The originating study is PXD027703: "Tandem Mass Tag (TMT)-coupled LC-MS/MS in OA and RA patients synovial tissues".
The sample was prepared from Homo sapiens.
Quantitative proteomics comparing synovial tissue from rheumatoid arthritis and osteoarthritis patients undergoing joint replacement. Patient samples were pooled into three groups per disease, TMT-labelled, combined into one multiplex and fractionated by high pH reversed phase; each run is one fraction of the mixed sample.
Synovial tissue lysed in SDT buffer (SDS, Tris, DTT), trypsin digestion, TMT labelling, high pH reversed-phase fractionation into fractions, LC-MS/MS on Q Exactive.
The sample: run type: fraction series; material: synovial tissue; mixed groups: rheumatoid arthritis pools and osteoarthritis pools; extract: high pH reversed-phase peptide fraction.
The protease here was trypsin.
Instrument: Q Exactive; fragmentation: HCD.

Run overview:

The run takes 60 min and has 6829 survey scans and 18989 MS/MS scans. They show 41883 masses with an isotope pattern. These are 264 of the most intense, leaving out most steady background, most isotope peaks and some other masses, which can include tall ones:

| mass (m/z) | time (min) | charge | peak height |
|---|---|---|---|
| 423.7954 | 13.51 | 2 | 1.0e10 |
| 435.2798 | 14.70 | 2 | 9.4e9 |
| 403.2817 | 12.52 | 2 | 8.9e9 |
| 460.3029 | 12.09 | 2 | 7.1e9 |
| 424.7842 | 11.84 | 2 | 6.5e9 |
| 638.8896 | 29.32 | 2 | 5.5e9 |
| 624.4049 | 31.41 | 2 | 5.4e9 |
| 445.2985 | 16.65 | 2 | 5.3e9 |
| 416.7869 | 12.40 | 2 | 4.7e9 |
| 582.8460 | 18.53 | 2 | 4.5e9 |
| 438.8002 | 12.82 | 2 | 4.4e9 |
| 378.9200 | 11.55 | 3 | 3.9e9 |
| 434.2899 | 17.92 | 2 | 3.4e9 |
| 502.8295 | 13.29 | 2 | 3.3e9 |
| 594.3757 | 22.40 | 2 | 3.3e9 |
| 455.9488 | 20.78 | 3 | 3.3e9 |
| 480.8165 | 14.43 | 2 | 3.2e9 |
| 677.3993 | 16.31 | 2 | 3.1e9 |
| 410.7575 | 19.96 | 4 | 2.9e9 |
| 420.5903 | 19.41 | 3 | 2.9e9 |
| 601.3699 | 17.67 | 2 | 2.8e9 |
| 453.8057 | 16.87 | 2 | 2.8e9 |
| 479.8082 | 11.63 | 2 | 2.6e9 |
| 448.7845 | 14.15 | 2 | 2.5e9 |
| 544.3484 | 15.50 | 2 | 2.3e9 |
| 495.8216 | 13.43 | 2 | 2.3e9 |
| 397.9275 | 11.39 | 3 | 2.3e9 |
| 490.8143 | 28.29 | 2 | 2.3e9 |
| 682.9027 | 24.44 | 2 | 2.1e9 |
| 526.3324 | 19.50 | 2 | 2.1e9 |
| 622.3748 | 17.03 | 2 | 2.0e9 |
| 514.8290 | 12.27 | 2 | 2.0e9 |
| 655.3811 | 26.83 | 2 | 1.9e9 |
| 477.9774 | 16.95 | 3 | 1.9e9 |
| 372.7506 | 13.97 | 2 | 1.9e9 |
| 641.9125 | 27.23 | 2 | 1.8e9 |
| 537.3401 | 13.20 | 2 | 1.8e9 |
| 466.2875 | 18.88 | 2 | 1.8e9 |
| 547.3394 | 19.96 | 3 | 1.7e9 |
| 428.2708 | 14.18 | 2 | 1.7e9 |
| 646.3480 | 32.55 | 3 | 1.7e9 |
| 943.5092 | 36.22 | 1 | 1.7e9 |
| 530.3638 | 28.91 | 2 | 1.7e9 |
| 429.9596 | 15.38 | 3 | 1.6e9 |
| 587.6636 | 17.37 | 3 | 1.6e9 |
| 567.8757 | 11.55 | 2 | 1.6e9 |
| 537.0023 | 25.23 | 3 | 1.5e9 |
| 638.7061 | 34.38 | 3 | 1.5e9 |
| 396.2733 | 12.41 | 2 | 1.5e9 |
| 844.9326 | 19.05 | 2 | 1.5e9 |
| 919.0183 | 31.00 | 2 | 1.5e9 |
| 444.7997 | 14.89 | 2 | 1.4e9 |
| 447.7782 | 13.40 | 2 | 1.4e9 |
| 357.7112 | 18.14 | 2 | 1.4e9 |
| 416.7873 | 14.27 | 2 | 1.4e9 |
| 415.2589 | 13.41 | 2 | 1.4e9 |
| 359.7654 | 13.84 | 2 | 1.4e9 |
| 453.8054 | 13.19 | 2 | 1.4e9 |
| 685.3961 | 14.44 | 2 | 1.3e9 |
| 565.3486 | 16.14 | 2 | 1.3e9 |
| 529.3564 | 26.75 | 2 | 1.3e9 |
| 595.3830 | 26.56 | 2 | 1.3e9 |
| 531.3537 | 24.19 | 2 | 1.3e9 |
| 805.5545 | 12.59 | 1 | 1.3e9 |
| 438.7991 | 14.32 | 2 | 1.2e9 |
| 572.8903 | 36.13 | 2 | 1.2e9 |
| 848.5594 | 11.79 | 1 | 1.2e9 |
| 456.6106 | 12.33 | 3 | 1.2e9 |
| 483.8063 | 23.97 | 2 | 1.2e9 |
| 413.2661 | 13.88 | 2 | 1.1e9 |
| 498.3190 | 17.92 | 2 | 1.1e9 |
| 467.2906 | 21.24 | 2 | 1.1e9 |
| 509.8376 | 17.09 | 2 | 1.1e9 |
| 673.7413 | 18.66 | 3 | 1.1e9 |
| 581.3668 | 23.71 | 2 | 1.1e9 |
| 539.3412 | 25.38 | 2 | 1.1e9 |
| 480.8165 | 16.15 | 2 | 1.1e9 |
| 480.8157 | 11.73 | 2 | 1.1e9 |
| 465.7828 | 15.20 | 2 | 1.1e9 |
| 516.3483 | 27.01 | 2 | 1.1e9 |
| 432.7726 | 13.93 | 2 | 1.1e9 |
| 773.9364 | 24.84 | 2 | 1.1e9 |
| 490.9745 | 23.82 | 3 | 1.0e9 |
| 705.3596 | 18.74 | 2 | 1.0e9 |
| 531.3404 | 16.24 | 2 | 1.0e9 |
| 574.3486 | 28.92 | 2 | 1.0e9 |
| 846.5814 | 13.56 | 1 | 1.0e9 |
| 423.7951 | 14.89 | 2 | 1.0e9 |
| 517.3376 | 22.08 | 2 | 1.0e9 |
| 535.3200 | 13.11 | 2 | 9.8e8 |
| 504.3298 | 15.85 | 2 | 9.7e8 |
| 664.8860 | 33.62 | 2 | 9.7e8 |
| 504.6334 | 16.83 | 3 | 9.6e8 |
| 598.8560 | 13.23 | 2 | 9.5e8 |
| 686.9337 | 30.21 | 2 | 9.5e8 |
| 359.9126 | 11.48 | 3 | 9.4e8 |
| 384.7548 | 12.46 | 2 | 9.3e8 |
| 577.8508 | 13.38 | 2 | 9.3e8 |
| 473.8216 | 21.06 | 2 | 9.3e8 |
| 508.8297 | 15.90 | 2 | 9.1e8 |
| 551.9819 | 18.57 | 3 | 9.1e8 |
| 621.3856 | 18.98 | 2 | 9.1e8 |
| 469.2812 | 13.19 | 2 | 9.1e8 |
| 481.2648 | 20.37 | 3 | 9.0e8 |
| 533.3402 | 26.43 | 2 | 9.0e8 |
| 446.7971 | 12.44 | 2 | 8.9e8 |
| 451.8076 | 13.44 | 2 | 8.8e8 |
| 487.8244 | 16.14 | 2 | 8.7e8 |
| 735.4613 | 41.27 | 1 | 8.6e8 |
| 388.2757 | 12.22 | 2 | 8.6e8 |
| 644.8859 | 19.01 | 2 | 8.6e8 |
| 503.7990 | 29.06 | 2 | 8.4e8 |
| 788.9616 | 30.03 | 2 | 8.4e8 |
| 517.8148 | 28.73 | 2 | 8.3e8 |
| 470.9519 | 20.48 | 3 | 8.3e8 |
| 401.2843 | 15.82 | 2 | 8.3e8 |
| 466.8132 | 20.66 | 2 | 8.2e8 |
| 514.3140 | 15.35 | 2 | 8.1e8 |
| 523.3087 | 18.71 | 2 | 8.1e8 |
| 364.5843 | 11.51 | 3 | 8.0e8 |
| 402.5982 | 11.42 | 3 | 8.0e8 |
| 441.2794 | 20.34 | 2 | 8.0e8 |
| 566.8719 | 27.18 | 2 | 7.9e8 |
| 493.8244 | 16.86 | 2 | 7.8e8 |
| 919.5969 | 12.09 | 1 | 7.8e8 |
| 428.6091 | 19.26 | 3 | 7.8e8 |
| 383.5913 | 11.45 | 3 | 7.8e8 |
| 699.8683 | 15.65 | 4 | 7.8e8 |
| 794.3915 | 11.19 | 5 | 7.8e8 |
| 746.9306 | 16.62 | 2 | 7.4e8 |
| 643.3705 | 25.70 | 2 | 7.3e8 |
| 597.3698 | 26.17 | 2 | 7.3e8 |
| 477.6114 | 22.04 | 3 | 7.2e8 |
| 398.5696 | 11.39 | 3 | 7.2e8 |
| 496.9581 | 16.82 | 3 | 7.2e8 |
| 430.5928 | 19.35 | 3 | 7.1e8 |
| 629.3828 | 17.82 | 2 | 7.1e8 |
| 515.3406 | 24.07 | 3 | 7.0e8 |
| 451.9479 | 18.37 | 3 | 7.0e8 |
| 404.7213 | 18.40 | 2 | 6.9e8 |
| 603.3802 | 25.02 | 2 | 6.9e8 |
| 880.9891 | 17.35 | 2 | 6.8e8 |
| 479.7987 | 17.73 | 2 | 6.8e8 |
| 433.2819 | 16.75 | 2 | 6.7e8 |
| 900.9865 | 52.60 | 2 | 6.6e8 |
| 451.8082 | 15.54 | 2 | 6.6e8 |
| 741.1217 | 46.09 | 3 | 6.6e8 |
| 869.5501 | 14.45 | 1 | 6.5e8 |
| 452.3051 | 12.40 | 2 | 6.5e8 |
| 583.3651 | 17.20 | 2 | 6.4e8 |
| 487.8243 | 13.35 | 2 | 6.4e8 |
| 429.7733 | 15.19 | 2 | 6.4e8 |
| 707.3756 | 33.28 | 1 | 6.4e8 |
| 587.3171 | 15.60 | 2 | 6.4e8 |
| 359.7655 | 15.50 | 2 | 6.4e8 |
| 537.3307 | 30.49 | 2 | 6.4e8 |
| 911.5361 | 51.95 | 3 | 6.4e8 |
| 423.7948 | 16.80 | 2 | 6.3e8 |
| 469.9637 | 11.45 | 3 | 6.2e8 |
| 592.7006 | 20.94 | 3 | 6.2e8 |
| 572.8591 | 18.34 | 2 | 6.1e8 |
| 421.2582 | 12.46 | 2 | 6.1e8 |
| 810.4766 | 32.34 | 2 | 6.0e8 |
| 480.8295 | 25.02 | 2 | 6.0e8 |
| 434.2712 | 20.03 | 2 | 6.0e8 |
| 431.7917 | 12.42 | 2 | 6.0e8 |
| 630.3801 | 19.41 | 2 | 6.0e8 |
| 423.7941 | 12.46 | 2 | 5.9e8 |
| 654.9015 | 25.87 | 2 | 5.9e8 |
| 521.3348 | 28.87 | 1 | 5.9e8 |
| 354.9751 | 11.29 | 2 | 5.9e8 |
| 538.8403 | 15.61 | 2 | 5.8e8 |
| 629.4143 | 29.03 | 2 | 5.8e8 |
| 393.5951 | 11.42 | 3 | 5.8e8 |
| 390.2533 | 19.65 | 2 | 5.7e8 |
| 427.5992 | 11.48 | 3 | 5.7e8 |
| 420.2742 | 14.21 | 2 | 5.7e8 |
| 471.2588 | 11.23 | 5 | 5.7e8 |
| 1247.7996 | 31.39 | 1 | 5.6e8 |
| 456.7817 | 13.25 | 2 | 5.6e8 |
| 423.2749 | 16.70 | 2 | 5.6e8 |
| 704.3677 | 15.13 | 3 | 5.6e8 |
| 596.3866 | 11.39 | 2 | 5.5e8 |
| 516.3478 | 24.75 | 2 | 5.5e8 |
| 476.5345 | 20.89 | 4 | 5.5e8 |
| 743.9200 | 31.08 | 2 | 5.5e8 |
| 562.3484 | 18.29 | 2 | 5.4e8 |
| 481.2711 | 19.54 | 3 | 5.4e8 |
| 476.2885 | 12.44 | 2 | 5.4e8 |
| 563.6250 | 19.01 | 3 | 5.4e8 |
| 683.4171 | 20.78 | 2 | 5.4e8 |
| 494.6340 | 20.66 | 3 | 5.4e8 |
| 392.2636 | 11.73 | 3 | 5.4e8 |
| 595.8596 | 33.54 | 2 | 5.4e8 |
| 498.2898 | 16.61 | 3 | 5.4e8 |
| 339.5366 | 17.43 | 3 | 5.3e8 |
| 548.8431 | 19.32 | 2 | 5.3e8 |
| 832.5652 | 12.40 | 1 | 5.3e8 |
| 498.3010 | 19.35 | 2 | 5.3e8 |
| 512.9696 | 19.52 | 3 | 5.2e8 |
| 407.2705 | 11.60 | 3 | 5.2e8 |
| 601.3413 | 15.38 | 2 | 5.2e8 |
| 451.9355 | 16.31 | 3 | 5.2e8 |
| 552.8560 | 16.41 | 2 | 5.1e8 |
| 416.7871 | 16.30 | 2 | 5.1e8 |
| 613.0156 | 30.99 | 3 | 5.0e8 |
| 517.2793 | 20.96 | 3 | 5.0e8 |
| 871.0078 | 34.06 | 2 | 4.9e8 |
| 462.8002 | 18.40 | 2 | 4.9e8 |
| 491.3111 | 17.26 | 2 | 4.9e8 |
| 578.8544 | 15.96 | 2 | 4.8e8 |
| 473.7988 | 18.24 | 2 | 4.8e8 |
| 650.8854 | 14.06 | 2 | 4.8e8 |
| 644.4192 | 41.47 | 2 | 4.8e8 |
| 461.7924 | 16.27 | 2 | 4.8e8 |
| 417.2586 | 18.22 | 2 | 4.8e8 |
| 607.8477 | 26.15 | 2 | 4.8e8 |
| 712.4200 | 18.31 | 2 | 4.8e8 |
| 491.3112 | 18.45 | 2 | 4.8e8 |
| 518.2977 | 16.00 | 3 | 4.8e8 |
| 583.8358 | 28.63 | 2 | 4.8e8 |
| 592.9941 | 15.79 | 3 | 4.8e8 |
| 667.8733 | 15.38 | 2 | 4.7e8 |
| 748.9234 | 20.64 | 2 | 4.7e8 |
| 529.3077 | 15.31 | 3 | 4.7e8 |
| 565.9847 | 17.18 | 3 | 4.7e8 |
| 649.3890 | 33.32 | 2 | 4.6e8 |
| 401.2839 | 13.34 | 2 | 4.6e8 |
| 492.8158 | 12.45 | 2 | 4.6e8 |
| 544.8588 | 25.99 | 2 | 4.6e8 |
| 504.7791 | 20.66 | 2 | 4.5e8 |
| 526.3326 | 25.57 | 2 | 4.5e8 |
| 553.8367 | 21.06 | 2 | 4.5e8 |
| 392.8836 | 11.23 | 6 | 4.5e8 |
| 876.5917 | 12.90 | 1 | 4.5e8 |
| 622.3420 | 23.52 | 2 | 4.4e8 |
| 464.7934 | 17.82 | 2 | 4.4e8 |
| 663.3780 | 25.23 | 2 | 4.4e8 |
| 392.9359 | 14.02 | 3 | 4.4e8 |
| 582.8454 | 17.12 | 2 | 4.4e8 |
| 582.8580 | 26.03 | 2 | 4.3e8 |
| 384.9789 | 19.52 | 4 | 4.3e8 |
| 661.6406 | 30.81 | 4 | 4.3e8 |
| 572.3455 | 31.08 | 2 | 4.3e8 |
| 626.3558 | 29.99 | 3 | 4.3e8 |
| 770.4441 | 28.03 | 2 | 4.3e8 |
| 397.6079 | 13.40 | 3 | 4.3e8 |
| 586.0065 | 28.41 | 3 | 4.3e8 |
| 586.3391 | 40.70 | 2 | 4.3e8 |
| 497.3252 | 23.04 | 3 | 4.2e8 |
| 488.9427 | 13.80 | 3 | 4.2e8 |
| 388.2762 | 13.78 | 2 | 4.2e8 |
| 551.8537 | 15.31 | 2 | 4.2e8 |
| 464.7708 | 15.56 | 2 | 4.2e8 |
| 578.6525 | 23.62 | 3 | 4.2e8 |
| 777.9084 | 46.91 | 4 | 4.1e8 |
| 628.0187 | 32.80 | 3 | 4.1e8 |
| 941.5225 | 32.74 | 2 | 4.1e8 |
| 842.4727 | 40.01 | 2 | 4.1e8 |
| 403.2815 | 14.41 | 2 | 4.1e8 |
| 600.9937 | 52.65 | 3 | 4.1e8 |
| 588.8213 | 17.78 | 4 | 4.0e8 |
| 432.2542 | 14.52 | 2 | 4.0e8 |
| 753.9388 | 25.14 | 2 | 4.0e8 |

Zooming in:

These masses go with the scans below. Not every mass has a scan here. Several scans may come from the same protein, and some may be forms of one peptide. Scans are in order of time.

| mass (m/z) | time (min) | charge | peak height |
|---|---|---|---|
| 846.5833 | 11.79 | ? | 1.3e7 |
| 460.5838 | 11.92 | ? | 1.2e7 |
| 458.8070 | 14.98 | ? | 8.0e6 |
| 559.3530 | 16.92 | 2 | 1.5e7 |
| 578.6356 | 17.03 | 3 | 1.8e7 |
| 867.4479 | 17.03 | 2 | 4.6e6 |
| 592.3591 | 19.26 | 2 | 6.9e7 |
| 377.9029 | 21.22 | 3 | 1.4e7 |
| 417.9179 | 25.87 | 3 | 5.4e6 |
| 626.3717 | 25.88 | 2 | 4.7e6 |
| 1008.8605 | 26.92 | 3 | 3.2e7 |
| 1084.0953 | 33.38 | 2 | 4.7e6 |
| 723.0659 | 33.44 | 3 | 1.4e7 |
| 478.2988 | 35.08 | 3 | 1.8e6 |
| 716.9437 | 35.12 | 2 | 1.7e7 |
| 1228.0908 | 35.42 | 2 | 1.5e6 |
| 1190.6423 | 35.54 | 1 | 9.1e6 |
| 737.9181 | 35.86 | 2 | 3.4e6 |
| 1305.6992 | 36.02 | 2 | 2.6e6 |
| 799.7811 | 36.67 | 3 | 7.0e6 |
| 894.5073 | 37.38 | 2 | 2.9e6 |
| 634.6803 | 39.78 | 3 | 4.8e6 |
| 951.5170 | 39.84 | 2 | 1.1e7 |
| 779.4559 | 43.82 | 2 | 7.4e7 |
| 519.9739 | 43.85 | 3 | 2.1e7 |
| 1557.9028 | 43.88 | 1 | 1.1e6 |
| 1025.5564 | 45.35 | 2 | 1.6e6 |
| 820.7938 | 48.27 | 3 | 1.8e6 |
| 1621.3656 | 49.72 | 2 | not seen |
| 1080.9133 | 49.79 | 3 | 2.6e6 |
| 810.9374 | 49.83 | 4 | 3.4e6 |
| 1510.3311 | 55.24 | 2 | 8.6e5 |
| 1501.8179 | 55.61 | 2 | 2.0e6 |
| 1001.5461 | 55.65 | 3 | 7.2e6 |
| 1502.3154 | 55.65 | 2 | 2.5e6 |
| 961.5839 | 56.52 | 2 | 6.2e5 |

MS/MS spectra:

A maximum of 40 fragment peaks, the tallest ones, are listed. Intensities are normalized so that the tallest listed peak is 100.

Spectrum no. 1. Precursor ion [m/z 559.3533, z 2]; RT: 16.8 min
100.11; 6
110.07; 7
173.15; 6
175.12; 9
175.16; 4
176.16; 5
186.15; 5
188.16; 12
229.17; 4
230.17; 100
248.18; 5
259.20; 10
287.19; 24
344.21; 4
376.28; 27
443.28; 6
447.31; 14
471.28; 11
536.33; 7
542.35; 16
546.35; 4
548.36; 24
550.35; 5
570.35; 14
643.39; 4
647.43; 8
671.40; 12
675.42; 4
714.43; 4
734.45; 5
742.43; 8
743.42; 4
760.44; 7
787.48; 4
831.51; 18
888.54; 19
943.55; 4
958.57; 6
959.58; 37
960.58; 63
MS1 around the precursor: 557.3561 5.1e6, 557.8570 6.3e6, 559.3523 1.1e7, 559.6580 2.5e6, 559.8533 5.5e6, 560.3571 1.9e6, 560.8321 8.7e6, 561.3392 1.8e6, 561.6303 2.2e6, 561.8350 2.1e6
Putative peptide: [+229.1629]-GPSVTAK[+229.1629]
Probability: 99%
Source protein: Peptidyl-prolyl cis-trans isomerase C (PPIC, P45877)
Assigned peaks: cleaved tag = 230.17 | a1 = 259.20 | b1 = 287.19 | y1 = 376.28 | a3 = 443.28 | y2 = 447.31 | b3 = 471.28 | a4 = 542.35 | y3 = 548.36 | prec-H2O++ = 550.35 | b4 = 570.35 | a5 = 643.39 | y4 = 647.43 | b5 = 671.40 | a6 = 714.43 | y5 = 734.45 | b6 = 742.43 | y6 = 831.51

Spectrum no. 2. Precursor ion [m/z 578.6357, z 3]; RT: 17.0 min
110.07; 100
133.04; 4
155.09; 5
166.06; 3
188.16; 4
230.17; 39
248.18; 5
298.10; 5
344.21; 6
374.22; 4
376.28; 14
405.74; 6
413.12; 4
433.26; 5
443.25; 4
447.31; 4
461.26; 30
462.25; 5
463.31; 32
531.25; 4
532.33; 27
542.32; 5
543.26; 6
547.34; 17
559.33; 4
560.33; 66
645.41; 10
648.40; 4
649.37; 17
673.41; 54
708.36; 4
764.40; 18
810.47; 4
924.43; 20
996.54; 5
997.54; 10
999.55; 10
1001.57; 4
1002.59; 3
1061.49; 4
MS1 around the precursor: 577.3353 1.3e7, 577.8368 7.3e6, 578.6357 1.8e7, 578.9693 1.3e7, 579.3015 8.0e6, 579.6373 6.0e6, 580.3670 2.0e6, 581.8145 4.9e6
Putative peptide: [+229.1629]-GSSVIHC[+57.0215]DADSK[+229.1629]
Probability: 99%
Source protein: C4b-binding protein alpha chain (C4BPA, P04003)
Assigned peaks: imm H = 110.07 | imm C(cam) = 133.04 | cleaved tag = 230.17 | internal-HC[+57.0215] = 298.10 | b2 = 374.22 | y1 = 376.28 | b6++ = 405.74 | internal-HC[+57.0215]D = 413.12 | a3 = 433.26 | b3-H2O = 443.25 | b3 = 461.26 | y2 = 463.31 | y7++ = 531.25 | a4 = 532.33 | b4-H2O = 542.32 | b8++ = 543.26 | b4 = 560.33 | a5 = 645.41 | y4 = 649.37 | b5 = 673.41 | y5 = 764.40 | b6 = 810.47 | y6 = 924.43 | y7 = 1061.49

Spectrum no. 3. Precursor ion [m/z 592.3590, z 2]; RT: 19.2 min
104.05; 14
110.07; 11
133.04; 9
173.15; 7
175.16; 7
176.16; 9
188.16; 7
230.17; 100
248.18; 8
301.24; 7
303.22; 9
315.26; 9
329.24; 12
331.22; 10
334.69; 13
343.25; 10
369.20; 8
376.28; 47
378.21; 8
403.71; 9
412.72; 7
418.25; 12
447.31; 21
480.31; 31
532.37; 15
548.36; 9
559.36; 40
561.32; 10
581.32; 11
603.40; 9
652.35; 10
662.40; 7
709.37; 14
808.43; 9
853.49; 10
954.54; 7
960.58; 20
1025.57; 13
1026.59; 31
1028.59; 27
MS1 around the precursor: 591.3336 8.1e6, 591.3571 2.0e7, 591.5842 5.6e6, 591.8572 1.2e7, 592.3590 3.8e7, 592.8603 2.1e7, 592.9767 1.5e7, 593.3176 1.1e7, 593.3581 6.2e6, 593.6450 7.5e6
Putative peptide: [+229.1629]-TSYAGVK[+229.1629]
Probability: 99%
Source protein: Ectonucleoside triphosphate diphosphohydrolase 1 (ENTPD1, P49961)
Assigned peaks: cleaved tag = 230.17 | a1 = 303.22 | b1 = 331.22 | y1 = 376.28 | b2 = 418.25 | y3 = 532.37 | b3 = 581.32 | y4 = 603.40 | b4 = 652.35 | b5 = 709.37 | b6 = 808.43 | y6 = 853.49

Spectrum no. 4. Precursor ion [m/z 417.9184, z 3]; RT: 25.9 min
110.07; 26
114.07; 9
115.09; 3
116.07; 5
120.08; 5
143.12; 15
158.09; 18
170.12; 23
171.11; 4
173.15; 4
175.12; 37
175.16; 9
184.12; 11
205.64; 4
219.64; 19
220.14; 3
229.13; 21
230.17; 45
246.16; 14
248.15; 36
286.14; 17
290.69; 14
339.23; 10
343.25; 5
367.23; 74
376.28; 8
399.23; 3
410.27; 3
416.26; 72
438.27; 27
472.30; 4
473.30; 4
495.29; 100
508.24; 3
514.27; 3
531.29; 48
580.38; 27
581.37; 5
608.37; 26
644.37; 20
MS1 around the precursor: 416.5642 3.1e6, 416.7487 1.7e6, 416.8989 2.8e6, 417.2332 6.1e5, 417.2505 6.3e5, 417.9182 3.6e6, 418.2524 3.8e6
Putative peptide: [+229.1629]-HAGLLDGLAR
Probability: 99%
Source protein: Scavenger receptor class A member 5 (SCARA5, Q6ZMJ2)
Assigned peaks: imm H = 110.07 | internal-GL-CO = 143.12 | y1-NH3 = 158.09 | internal-GL = 171.11 | y1 = 175.12 | b1++ = 184.12 | b2++ = 219.64 | b2++ iso1 = 220.14 | y2-NH3 = 229.13 | cleaved tag = 230.17 | y2 = 246.16 | b3++ = 248.15 | internal-LDG = 286.14 | a1 = 339.23 | b1 = 367.23 | y4-NH3 = 399.23 | a2 = 410.27 | y4 = 416.26 | b2 = 438.27 | b3 = 495.29 | y5-NH3 = 514.27 | y5 = 531.29 | a4 = 580.38 | b4 = 608.37 | y6 = 644.37

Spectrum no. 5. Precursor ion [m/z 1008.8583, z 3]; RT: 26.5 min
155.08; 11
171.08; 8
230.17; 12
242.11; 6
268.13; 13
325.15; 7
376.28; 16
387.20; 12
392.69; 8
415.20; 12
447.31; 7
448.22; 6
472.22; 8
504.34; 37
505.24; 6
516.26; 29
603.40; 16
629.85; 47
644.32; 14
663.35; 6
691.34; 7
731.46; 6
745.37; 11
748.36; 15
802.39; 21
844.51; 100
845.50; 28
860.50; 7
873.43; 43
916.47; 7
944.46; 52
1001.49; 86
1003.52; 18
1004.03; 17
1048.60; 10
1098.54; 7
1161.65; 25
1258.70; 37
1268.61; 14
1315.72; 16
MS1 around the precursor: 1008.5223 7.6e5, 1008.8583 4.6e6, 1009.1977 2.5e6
Putative peptide: unidentified

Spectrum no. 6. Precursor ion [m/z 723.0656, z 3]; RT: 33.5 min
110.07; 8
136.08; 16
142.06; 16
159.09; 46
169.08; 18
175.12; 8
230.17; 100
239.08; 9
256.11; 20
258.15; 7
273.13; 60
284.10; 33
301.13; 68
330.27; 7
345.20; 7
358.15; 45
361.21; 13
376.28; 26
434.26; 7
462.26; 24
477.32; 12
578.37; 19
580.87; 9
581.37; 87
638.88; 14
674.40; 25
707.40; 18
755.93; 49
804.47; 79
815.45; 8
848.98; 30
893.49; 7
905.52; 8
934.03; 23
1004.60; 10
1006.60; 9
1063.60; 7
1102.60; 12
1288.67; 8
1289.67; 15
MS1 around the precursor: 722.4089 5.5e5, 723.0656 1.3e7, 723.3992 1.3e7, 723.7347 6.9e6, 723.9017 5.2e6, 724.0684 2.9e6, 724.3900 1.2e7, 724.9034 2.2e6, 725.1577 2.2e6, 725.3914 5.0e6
Putative peptide: NWGLSVYADK[+229.1629]PETTK[+229.1629]
Probability: 99%
Source protein: Alpha-1-acid glycoprotein 1 (ORM1, P02763)
Assigned peaks: imm Y = 136.08 | imm W = 159.09 | cleaved tag = 230.17 | internal-GLS = 258.15 | a2 = 273.13 | b2-NH3 = 284.10 | b2 = 301.13 | b3 = 358.15 | y1 = 376.28 | y2 = 477.32 | y3 = 578.37 | y6++ = 581.37 | y7++ = 638.88 | y8++ = 674.40 | y9++ = 755.93 | y5 = 804.47 | y11++ = 848.98 | y12++ = 905.52 | y13++ = 934.03

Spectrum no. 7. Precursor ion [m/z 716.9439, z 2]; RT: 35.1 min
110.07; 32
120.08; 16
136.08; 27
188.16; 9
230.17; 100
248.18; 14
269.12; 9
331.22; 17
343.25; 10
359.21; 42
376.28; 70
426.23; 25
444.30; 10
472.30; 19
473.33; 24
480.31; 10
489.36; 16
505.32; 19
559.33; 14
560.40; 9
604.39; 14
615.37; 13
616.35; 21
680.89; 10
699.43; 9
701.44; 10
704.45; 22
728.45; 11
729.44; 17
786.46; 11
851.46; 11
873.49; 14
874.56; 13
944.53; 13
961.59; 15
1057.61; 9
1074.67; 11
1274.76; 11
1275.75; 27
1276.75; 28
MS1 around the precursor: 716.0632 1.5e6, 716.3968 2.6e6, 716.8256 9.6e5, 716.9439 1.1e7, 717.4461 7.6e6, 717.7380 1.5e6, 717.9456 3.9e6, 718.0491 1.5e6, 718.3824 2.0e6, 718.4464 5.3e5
Putative peptide: [+229.1629]-ELSGLGSALK[+229.1629]
Probability: 99%
Source protein: Very long-chain specific acyl-CoA dehydrogenase, mitochondrial (ACADVL, P49748)
Assigned peaks: cleaved tag = 230.17 | a1 = 331.22 | b1 = 359.21 | y1 = 376.28 | a2 = 444.30 | b2 = 472.30 | y2 = 489.36 | b3 = 559.33 | y3 = 560.40 | b4 = 616.35 | a5 = 701.44 | y5 = 704.45 | b5 = 729.44 | b6 = 786.46 | b7 = 873.49 | y7 = 874.56 | b8 = 944.53 | y8 = 961.59 | b9 = 1057.61 | y9 = 1074.67

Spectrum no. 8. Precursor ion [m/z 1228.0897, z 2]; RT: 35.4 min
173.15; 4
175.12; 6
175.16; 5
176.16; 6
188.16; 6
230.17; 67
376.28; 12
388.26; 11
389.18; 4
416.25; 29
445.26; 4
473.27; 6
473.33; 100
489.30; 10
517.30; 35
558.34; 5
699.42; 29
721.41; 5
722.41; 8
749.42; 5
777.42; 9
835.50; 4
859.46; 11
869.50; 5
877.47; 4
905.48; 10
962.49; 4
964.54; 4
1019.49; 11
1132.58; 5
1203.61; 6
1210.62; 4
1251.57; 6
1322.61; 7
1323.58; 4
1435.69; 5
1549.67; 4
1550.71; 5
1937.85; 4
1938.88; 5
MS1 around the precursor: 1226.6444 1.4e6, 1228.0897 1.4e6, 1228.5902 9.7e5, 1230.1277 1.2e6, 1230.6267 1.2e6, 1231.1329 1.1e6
Putative peptide: [+229.1629]-WTPYQGC[+57.0215]EALC[+57.0215]C[+57.0215]PEPK[+229.1629] isolated at M+1
Probability: 99%
Source protein: C4b-binding protein alpha chain (C4BPA, P04003)
Assigned peaks: cleaved tag = 230.17 | y1 = 376.28 | a1 = 388.26 | internal-PYQ = 389.18 | b1 = 416.25 | y2 = 473.33 | a2 = 489.30 | b2 = 517.30 | y4 = 699.42 | a4 = 749.42 | b4 = 777.42 | y5 = 859.46 | b5 = 905.48 | b6 = 962.49 | y6 = 1019.49 | y7 = 1132.58 | y8 = 1203.61 | b8 = 1251.57 | b9 = 1322.61 | b10 = 1435.69 | y14 = 1937.85

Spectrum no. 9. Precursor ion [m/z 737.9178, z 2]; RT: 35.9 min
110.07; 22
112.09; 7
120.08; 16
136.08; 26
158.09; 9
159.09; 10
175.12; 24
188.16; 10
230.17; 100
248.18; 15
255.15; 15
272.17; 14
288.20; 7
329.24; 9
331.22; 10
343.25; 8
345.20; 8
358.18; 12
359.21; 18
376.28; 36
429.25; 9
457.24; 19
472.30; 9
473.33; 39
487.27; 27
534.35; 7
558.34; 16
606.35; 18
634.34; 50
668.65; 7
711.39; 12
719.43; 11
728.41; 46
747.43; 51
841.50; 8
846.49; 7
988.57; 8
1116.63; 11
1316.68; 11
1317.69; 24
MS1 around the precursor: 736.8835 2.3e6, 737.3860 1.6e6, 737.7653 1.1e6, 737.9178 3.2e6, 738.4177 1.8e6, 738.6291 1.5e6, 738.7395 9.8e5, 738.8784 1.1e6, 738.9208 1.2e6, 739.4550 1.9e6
Putative peptide: [+229.1629]-EQFIPPYVPR
Probability: 99%
Source protein: Epidermal growth factor receptor kinase substrate 8 (EPS8, Q12929)
Assigned peaks: imm R-NH3 = 112.09 | imm F = 120.08 | imm Y = 136.08 | y1-NH3 = 158.09 | y1 = 175.12 | cleaved tag = 230.17 | y2-NH3 = 255.15 | y2 = 272.17 | a1 = 331.22 | internal-PPY = 358.18 | b1 = 359.21 | internal-PPYV = 457.24 | b2 = 487.27 | a3 = 606.35 | b3 = 634.34 | y6-NH3 = 711.39 | a4 = 719.43 | y6 = 728.41 | b4 = 747.43 | y7 = 841.50 | y8 = 988.57 | y9 = 1116.63

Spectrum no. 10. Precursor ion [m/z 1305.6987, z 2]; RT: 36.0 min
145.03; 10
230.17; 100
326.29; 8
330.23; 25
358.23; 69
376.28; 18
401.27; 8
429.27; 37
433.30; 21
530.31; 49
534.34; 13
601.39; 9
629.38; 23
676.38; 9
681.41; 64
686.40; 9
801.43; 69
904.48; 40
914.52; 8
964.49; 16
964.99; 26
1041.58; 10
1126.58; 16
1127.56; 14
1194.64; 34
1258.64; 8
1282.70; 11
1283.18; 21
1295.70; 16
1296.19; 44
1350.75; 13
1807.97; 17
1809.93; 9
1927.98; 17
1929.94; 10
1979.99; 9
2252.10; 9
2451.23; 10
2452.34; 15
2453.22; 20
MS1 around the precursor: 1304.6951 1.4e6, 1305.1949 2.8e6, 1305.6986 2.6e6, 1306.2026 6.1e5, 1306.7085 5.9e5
Putative peptide: [+229.1629]-QATVGDINTERPGMLDFTGK[+229.1629] isolated at M+2
Probability: 99%
Source protein: Acyl-CoA-binding protein (DBI, P07108)
Assigned peaks: cleaved tag = 230.17 | a1 = 330.23 | b1 = 358.23 | y1 = 376.28 | a2 = 401.27 | b2 = 429.27 | y2 = 433.30 | b3 = 530.31 | y3 = 534.34 | a4 = 601.39 | b4 = 629.38 | y4 = 681.41 | b5 = 686.40 | b6 = 801.43 | y14++ = 904.48 | b7 = 914.52 | b16++ = 964.49 | b16++ iso1 = 964.99 | y9 = 1194.64 | b10 = 1258.64 | prec-H2O++ = 1295.70 | prec-NH3++ = 1296.19 | y10 = 1350.75 | y14 = 1807.97 | b16 = 1927.98 | y16 = 1979.99

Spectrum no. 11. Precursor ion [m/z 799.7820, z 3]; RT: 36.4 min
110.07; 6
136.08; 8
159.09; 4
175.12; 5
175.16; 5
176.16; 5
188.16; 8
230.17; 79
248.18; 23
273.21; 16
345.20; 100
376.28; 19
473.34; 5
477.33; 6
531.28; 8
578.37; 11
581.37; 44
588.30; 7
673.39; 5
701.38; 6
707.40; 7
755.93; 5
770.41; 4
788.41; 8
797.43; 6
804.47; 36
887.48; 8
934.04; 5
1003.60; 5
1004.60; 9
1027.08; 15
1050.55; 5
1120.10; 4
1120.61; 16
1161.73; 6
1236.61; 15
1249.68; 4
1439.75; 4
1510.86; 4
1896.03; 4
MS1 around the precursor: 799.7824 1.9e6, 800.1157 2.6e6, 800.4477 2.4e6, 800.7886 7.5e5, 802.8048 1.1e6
Relative to scan 6, this peptide measures about 230.15 Da heavier. Shared peaks include that scan's y1, y2, y3, y5, y6++, y9++ and y13++. Moved by the same mass: that scan's b2 to 531.28, b3 to 588.30.
Putative peptide: [+229.1629]-N[+0.9840]WGLSVYADK[+229.1629]PETTK[+229.1629]
Probability: 99%
Source protein: Alpha-1-acid glycoprotein 1 (ORM1, P02763)
Assigned peaks: imm Y = 136.08 | imm W = 159.09 | cleaved tag = 230.17 | b1 = 345.20 | y1 = 376.28 | y2 = 477.33 | b2 = 531.28 | y3 = 578.37 | y6++ = 581.37 | b3 = 588.30 | a4 = 673.39 | b4 = 701.38 | y4 = 707.40 | y9++ = 755.93 | b5-H2O = 770.41 | b5 = 788.41 | b10++ = 797.43 | y5 = 804.47 | b6 = 887.48 | y13++ = 934.04 | y14++ = 1027.08 | b7 = 1050.55 | y6 = 1161.73 | b9 = 1236.61 | y9 = 1510.86

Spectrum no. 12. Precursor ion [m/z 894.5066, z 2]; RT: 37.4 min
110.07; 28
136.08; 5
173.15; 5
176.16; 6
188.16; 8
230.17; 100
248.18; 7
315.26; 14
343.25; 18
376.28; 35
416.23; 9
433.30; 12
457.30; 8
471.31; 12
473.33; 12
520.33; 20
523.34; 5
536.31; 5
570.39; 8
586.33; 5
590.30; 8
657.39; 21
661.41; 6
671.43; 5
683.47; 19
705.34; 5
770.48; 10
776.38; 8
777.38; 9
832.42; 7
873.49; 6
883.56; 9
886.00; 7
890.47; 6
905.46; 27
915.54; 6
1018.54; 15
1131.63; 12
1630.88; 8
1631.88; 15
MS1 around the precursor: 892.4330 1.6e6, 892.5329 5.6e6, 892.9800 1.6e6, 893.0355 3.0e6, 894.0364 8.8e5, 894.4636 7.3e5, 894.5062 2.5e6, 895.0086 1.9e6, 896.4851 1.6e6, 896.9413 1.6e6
Putative peptide: [+229.1629]-INEGFDLLHSGK[+229.1629]
Probability: 99%
Source protein: Alcohol dehydrogenase 1A (ADH1A, P07327) (or a close relative)
Assigned peaks: imm H = 110.07 | cleaved tag = 230.17 | a1 = 315.26 | b1 = 343.25 | y1 = 376.28 | y2 = 433.30 | b2 = 457.30 | y3 = 520.33 | y4 = 657.39 | y6 = 883.56 | prec-NH3++ = 886.00 | b6 = 905.46 | b7 = 1018.54 | b8 = 1131.63

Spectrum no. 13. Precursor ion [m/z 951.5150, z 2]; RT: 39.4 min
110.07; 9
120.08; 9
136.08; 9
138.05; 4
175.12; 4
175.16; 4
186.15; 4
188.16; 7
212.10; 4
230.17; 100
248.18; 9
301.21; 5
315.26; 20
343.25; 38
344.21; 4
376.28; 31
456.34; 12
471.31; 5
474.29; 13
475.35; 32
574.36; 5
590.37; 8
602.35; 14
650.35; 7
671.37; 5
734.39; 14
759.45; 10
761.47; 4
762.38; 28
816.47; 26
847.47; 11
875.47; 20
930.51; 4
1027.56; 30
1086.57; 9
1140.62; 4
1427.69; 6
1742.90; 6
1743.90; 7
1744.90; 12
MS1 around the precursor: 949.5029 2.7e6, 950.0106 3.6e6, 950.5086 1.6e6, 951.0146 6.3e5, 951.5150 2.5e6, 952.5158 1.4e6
Putative peptide: [+229.1629]-LMQC[+57.0215]LPNPEDVK[+229.1629]
Probability: 99%
Source protein: C4b-binding protein alpha chain (C4BPA, P04003)
Assigned peaks: internal-PN = 212.10 | cleaved tag = 230.17 | a1 = 315.26 | b1 = 343.25 | y1 = 376.28 | b2 = 474.29 | y2 = 475.35 | a3 = 574.36 | y3 = 590.37 | b3 = 602.35 | a4 = 734.39 | b4 = 762.38 | y5 = 816.47 | a5 = 847.47 | b5 = 875.47 | y6 = 930.51 | y7 = 1027.56 | b7 = 1086.57 | b10 = 1427.69

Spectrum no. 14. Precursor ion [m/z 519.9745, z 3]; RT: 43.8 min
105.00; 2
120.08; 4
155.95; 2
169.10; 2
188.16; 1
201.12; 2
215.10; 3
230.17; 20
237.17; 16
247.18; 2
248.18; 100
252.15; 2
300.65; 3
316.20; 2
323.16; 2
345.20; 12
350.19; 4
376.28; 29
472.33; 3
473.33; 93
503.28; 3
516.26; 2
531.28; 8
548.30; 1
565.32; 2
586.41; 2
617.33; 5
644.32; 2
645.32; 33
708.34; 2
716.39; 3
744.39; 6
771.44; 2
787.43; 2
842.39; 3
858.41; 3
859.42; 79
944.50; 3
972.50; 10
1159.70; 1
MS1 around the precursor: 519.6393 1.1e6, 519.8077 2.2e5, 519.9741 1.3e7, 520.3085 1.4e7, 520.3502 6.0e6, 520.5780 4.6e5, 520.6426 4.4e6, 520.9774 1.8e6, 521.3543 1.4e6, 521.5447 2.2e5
Putative peptide: [+229.1629]-DWNVDLIPK[+229.1629]
Probability: 99%
Source protein: Rab GDP dissociation inhibitor beta (GDI2, P50395) (or a close relative)
Assigned peaks: internal-VD = 215.10 | cleaved tag = 230.17 | y2++ = 237.17 | b1 = 345.20 | y1 = 376.28 | y2 = 473.33 | a2 = 503.28 | b2 = 531.28 | y3 = 586.41 | a3 = 617.33 | b3 = 645.32 | a4 = 716.39 | b4 = 744.39 | b5-NH3 = 842.39 | b5 = 859.42 | a6 = 944.50 | b6 = 972.50

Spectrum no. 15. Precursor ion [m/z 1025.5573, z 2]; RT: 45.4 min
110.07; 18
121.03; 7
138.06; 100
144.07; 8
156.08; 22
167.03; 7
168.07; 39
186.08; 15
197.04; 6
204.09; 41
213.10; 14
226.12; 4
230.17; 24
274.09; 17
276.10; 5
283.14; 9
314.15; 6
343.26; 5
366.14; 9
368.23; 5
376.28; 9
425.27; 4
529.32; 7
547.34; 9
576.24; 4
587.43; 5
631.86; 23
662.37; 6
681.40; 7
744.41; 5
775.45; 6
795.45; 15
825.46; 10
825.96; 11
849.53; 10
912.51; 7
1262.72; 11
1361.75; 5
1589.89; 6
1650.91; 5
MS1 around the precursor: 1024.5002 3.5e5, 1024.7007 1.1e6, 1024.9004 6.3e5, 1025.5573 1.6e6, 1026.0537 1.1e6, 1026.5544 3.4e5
Putative peptide: [+229.1629]-K[+229.1629]FDLGQDVIDFTGH
Probability: 99%
Source protein: Rab GDP dissociation inhibitor beta (GDI2, P50395) (or a close relative)
Assigned peaks: imm H = 110.07 | y1 = 156.08 | y2 = 213.10 | cleaved tag = 230.17 | y3 = 314.15 | y5 = 576.24 | b1 = 587.43 | b7++ = 631.86 | b8++ = 681.40 | b10++ = 795.45 | b3 = 849.53 | b7 = 1262.72 | b10 = 1589.89

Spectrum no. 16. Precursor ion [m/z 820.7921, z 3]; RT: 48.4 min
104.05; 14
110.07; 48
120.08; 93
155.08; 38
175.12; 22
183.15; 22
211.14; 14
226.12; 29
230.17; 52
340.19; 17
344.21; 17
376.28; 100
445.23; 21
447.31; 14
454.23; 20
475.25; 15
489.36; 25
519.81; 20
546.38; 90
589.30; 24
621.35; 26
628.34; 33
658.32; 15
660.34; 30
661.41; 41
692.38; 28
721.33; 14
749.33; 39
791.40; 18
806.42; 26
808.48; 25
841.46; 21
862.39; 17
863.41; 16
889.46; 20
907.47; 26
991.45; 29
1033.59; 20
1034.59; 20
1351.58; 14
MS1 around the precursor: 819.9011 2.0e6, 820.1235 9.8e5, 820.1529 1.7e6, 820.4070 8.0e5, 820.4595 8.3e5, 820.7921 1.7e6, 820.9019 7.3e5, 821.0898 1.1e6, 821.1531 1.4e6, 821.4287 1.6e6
Putative peptide: none found

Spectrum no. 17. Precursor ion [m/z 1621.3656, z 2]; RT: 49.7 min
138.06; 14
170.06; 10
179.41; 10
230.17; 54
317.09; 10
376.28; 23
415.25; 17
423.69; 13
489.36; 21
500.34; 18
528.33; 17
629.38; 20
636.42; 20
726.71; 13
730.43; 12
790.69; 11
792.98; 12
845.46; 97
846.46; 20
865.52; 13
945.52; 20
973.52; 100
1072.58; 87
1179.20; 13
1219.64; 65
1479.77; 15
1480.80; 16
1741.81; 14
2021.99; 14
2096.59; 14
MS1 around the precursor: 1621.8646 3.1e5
Putative peptide: [+229.1629]-GQLTTDQVFPYPSVLNEEQTQFLK[+229.1629] isolated at M+1
Probability: 95%
Source protein: Very long-chain specific acyl-CoA dehydrogenase, mitochondrial (ACADVL, P49748)
Assigned peaks: cleaved tag = 230.17 | y1 = 376.28 | b2 = 415.25 | y2 = 489.36 | a3 = 500.34 | b3 = 528.33 | b4 = 629.38 | y3 = 636.42 | b5 = 730.43 | b6 = 845.46 | y5 = 865.52 | a7 = 945.52 | b7 = 973.52 | b8 = 1072.58 | b9 = 1219.64 | b11 = 1479.77

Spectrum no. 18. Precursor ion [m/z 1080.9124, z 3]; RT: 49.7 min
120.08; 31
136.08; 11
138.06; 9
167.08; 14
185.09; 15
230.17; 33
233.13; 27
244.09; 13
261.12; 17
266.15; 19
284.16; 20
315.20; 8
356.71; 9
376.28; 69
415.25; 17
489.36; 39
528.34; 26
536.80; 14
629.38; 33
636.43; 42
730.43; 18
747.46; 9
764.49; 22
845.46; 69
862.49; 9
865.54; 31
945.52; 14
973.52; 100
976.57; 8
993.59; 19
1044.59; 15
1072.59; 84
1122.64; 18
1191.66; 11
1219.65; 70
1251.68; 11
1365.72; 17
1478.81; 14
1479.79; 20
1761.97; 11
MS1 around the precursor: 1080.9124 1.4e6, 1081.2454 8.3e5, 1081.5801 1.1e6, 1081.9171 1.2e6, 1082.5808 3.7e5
Putative peptide: [+229.1629]-GQLTTDQVFPYPSVLNEEQTQFLK[+229.1629]
Probability: 99%
Source protein: Very long-chain specific acyl-CoA dehydrogenase, mitochondrial (ACADVL, P49748)
Assigned peaks: imm F = 120.08 | imm Y = 136.08 | internal-PS-H2O = 167.08 | internal-PS = 185.09 | cleaved tag = 230.17 | internal-PY-CO = 233.13 | internal-DQ = 244.09 | internal-PY = 261.12 | internal-PSV-H2O = 266.15 | internal-PSV = 284.16 | y1 = 376.28 | b2 = 415.25 | y2 = 489.36 | b3 = 528.34 | b4 = 629.38 | y3 = 636.43 | b5 = 730.43 | y4-NH3 = 747.46 | y4 = 764.49 | b6 = 845.46 | y5 = 865.54 | a7 = 945.52 | b7 = 973.52 | y6-NH3 = 976.57 | y6 = 993.59 | a8 = 1044.59 | b8 = 1072.59 | y7 = 1122.64 | a9 = 1191.66 | b9 = 1219.65 | y8 = 1251.68 | y9 = 1365.72 | y10 = 1478.81 | y13 = 1761.97

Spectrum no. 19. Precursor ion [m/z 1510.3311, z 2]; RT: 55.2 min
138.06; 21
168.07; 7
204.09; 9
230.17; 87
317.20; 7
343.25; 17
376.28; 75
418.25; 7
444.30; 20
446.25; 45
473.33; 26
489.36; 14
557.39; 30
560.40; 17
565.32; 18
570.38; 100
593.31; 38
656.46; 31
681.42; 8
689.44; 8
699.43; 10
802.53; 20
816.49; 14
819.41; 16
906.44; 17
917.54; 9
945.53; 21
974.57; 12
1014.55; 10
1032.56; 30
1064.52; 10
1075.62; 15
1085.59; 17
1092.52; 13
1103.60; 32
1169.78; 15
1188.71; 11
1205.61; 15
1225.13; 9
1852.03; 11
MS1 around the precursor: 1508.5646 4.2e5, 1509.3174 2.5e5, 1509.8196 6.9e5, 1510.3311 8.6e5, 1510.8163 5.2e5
Putative peptide: [+229.1629]-LTLVC[+57.0215]ESAP[+15.9949]GPITMDLTGDLEALK[+229.1629] isolated at M+1
Probability: 65%
Alternatives: [+229.1629]-LTLVC[+57.0215]ESAPGPITM[+15.9949]DLTGDLEALK[+229.1629] isolated at M+1 (prob. 20%)
Source protein: Rho GDP-dissociation inhibitor 2 (ARHGDIB, P52566)
Assigned peaks (first sequence): cleaved tag = 230.17 | b1 = 343.25 | y1 = 376.28 | b2 = 444.30 | y2 = 489.36 | b3 = 557.39 | y3 = 560.40 | b4 = 656.46 | y4 = 689.44 | y5 = 802.53 | b5 = 816.49 | a6 = 917.54 | b6 = 945.53 | y7 = 974.57 | b7-H2O = 1014.55 | b7 = 1032.56 | y8 = 1075.62 | b8-H2O = 1085.59 | b8 = 1103.60 | y9 = 1188.71

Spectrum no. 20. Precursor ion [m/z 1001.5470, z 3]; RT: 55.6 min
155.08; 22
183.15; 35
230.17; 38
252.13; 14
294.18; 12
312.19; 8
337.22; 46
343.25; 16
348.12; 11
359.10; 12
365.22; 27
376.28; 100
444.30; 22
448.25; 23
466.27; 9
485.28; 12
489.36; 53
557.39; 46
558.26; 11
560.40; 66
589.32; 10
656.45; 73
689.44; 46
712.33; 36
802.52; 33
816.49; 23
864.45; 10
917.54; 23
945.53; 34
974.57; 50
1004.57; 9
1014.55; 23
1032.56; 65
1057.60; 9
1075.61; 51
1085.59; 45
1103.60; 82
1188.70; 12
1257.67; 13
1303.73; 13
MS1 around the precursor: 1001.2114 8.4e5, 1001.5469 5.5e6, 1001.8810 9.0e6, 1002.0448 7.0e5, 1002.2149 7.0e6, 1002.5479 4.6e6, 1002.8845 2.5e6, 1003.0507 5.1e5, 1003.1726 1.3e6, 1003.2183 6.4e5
Putative peptide: [+229.1629]-LTLVC[+57.0215]ESAPGPITMDLTGDLEALK[+229.1629]
Probability: 99%
Source protein: Rho GDP-dissociation inhibitor 2 (ARHGDIB, P52566)
Assigned peaks: internal-PG = 155.08 | cleaved tag = 230.17 | internal-PGP = 252.13 | internal-PIT-H2O = 294.18 | internal-PIT = 312.19 | b1 = 343.25 | internal-TMD = 348.12 | internal-PGPI = 365.22 | y1 = 376.28 | b2 = 444.30 | internal-PGPIT = 466.27 | y2 = 489.36 | b3 = 557.39 | internal-PITMD = 558.26 | y3 = 560.40 | b4 = 656.45 | y4 = 689.44 | y5 = 802.52 | b5 = 816.49 | y6 = 917.54 | b6 = 945.53 | y7 = 974.57 | a7 = 1004.57 | b7-H2O = 1014.55 | b7 = 1032.56 | y8 = 1075.61 | b8-H2O = 1085.59 | b8 = 1103.60 | y9 = 1188.70 | b10 = 1257.67 | y10 = 1303.73

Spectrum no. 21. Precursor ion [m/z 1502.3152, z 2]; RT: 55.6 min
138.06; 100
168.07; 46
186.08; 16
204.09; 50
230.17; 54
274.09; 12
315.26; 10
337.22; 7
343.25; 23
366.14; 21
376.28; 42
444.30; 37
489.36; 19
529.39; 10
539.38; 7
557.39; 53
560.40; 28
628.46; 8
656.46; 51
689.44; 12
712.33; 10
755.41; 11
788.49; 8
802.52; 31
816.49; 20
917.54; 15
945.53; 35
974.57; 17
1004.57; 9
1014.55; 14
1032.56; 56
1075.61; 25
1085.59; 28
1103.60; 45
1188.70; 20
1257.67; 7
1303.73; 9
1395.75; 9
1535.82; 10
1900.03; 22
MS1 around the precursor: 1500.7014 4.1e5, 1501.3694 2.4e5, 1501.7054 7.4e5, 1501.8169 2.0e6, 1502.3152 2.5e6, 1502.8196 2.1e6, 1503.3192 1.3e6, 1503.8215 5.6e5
Putative peptide: [+229.1629]-LTLVC[+57.0215]ESAPGPITMDLTGDLEALK[+229.1629] isolated at M+1
Probability: 99%
Source protein: Rho GDP-dissociation inhibitor 2 (ARHGDIB, P52566)
Assigned peaks: cleaved tag = 230.17 | a1 = 315.26 | b1 = 343.25 | y1 = 376.28 | b2 = 444.30 | y2 = 489.36 | a3 = 529.39 | b3-H2O = 539.38 | b3 = 557.39 | y3 = 560.40 | a4 = 628.46 | b4 = 656.46 | y4 = 689.44 | a5 = 788.49 | y5 = 802.52 | b5 = 816.49 | a6 = 917.54 | b6 = 945.53 | y7 = 974.57 | a7 = 1004.57 | b7-H2O = 1014.55 | b7 = 1032.56 | y8 = 1075.61 | b8-H2O = 1085.59 | b8 = 1103.60 | y9 = 1188.70 | b10 = 1257.67 | y10 = 1303.73 | y12 = 1535.82 | y16 = 1900.03

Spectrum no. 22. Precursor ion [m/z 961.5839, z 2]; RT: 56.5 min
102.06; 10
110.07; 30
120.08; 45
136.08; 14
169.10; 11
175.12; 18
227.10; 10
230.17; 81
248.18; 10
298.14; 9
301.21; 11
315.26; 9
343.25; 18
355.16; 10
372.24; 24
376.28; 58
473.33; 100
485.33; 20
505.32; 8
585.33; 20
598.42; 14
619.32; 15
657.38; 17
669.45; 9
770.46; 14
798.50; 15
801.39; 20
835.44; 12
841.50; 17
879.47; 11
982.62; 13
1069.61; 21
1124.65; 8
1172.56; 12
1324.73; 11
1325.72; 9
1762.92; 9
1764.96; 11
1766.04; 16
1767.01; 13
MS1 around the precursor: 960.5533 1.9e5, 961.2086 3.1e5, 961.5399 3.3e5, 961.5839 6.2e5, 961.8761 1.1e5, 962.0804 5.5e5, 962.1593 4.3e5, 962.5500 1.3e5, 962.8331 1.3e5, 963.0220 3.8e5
Putative peptide: [+229.1629]-AALLAELALLEPEALR
Probability: 99%
Source protein: UDP-N-acetylhexosamine pyrophosphorylase-like protein 1 (UAP1L1, Q3KQV9)
Assigned peaks: imm E = 102.06 | y1 = 175.12 | cleaved tag = 230.17 | internal-PEA = 298.14 | b1 = 301.21 | b2 = 372.24 | b3 = 485.33 | y5 = 585.33 | b4 = 598.42 | b5 = 669.45 | b6 = 798.50 | b8 = 982.62 | y10 = 1124.65 | y12 = 1324.73

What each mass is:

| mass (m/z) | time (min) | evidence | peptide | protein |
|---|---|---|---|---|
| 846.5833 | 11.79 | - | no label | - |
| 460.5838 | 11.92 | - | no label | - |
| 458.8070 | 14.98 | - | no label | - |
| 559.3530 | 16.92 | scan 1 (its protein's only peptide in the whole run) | [+229.1629]-GPSVTAK[+229.1629] | PPIC (rests on one peptide) |
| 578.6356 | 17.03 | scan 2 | [+229.1629]-GSSVIHC[+57.0215]DADSK[+229.1629] | C4BPA |
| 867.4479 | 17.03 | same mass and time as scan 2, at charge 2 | [+229.1629]-GSSVIHC[+57.0215]DADSK[+229.1629] | C4BPA |
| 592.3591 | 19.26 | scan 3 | [+229.1629]-TSYAGVK[+229.1629] | ENTPD1 |
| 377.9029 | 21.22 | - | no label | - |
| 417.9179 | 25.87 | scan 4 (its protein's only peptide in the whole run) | [+229.1629]-HAGLLDGLAR | SCARA5 (rests on one peptide) |
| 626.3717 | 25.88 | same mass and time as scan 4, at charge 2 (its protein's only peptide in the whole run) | [+229.1629]-HAGLLDGLAR | SCARA5 (rests on one peptide) |
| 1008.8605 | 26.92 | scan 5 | no label | - |
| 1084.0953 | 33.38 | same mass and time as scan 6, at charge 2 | NWGLSVYADK[+229.1629]PETTK[+229.1629] | ORM1 |
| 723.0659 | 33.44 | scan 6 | NWGLSVYADK[+229.1629]PETTK[+229.1629] | ORM1 |
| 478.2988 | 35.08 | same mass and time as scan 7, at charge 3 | [+229.1629]-ELSGLGSALK[+229.1629] | ACADVL |
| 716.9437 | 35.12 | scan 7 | [+229.1629]-ELSGLGSALK[+229.1629] | ACADVL |
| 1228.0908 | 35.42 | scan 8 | [+229.1629]-WTPYQGC[+57.0215]EALC[+57.0215]C[+57.0215]PEPK[+229.1629] isolated at M+1 | C4BPA |
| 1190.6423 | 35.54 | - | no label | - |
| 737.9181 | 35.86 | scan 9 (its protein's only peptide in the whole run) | [+229.1629]-EQFIPPYVPR | EPS8 (rests on one peptide) |
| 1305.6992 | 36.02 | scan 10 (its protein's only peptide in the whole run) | [+229.1629]-QATVGDINTERPGMLDFTGK[+229.1629] isolated at M+2 | DBI (rests on one peptide) |
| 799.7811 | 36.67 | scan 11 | [+229.1629]-N[+0.9840]WGLSVYADK[+229.1629]PETTK[+229.1629] | ORM1 |
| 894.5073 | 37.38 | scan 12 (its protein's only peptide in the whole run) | [+229.1629]-INEGFDLLHSGK[+229.1629] | ADH1A (or a close relative) (rests on one peptide) |
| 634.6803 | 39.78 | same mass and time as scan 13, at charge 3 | [+229.1629]-LMQC[+57.0215]LPNPEDVK[+229.1629] | C4BPA |
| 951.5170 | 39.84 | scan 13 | [+229.1629]-LMQC[+57.0215]LPNPEDVK[+229.1629] | C4BPA |
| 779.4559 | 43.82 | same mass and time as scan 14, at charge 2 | [+229.1629]-DWNVDLIPK[+229.1629] | GDI2 (or a close relative) |
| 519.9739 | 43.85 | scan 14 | [+229.1629]-DWNVDLIPK[+229.1629] | GDI2 (or a close relative) |
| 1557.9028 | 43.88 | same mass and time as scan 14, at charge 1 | [+229.1629]-DWNVDLIPK[+229.1629] | GDI2 (or a close relative) |
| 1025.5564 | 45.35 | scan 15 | [+229.1629]-K[+229.1629]FDLGQDVIDFTGH | GDI2 (or a close relative) |
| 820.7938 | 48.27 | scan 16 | no label | - |
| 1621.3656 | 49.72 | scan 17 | [+229.1629]-GQLTTDQVFPYPSVLNEEQTQFLK[+229.1629] isolated at M+1 | ACADVL |
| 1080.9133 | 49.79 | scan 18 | [+229.1629]-GQLTTDQVFPYPSVLNEEQTQFLK[+229.1629] | ACADVL |
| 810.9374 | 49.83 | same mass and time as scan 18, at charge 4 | [+229.1629]-GQLTTDQVFPYPSVLNEEQTQFLK[+229.1629] | ACADVL |
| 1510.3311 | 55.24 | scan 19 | [+229.1629]-LTLVC[+57.0215]ESAP[+15.9949]GPITMDLTGDLEALK[+229.1629] isolated at M+1 (site uncertain) | ARHGDIB |
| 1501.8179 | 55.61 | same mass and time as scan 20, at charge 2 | [+229.1629]-LTLVC[+57.0215]ESAPGPITMDLTGDLEALK[+229.1629] | ARHGDIB |
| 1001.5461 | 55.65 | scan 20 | [+229.1629]-LTLVC[+57.0215]ESAPGPITMDLTGDLEALK[+229.1629] | ARHGDIB |
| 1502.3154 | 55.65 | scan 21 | [+229.1629]-LTLVC[+57.0215]ESAPGPITMDLTGDLEALK[+229.1629] isolated at M+1 | ARHGDIB |
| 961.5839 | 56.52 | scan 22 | [+229.1629]-AALLAELALLEPEALR | UAP1L1 |

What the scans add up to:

- Scans 2, 8 and 13: 3 peptides of C4b-binding protein alpha chain (C4BPA, P04003). These scans cover residues 275-286, 354-369 and 555-566 of its 597 residues.
- Scans 7, 17 and 18: 2 peptides of Very long-chain specific acyl-CoA dehydrogenase, mitochondrial (ACADVL, P49748). These scans cover residues 80-103 and 483-492 of its 655 residues.
- Scans 14 and 15: 2 peptides of Rab GDP dissociation inhibitor beta (GDI2, P50395). These scans cover residues 71-79 and 174-187 of its 445 residues. Each could also come from a close relative.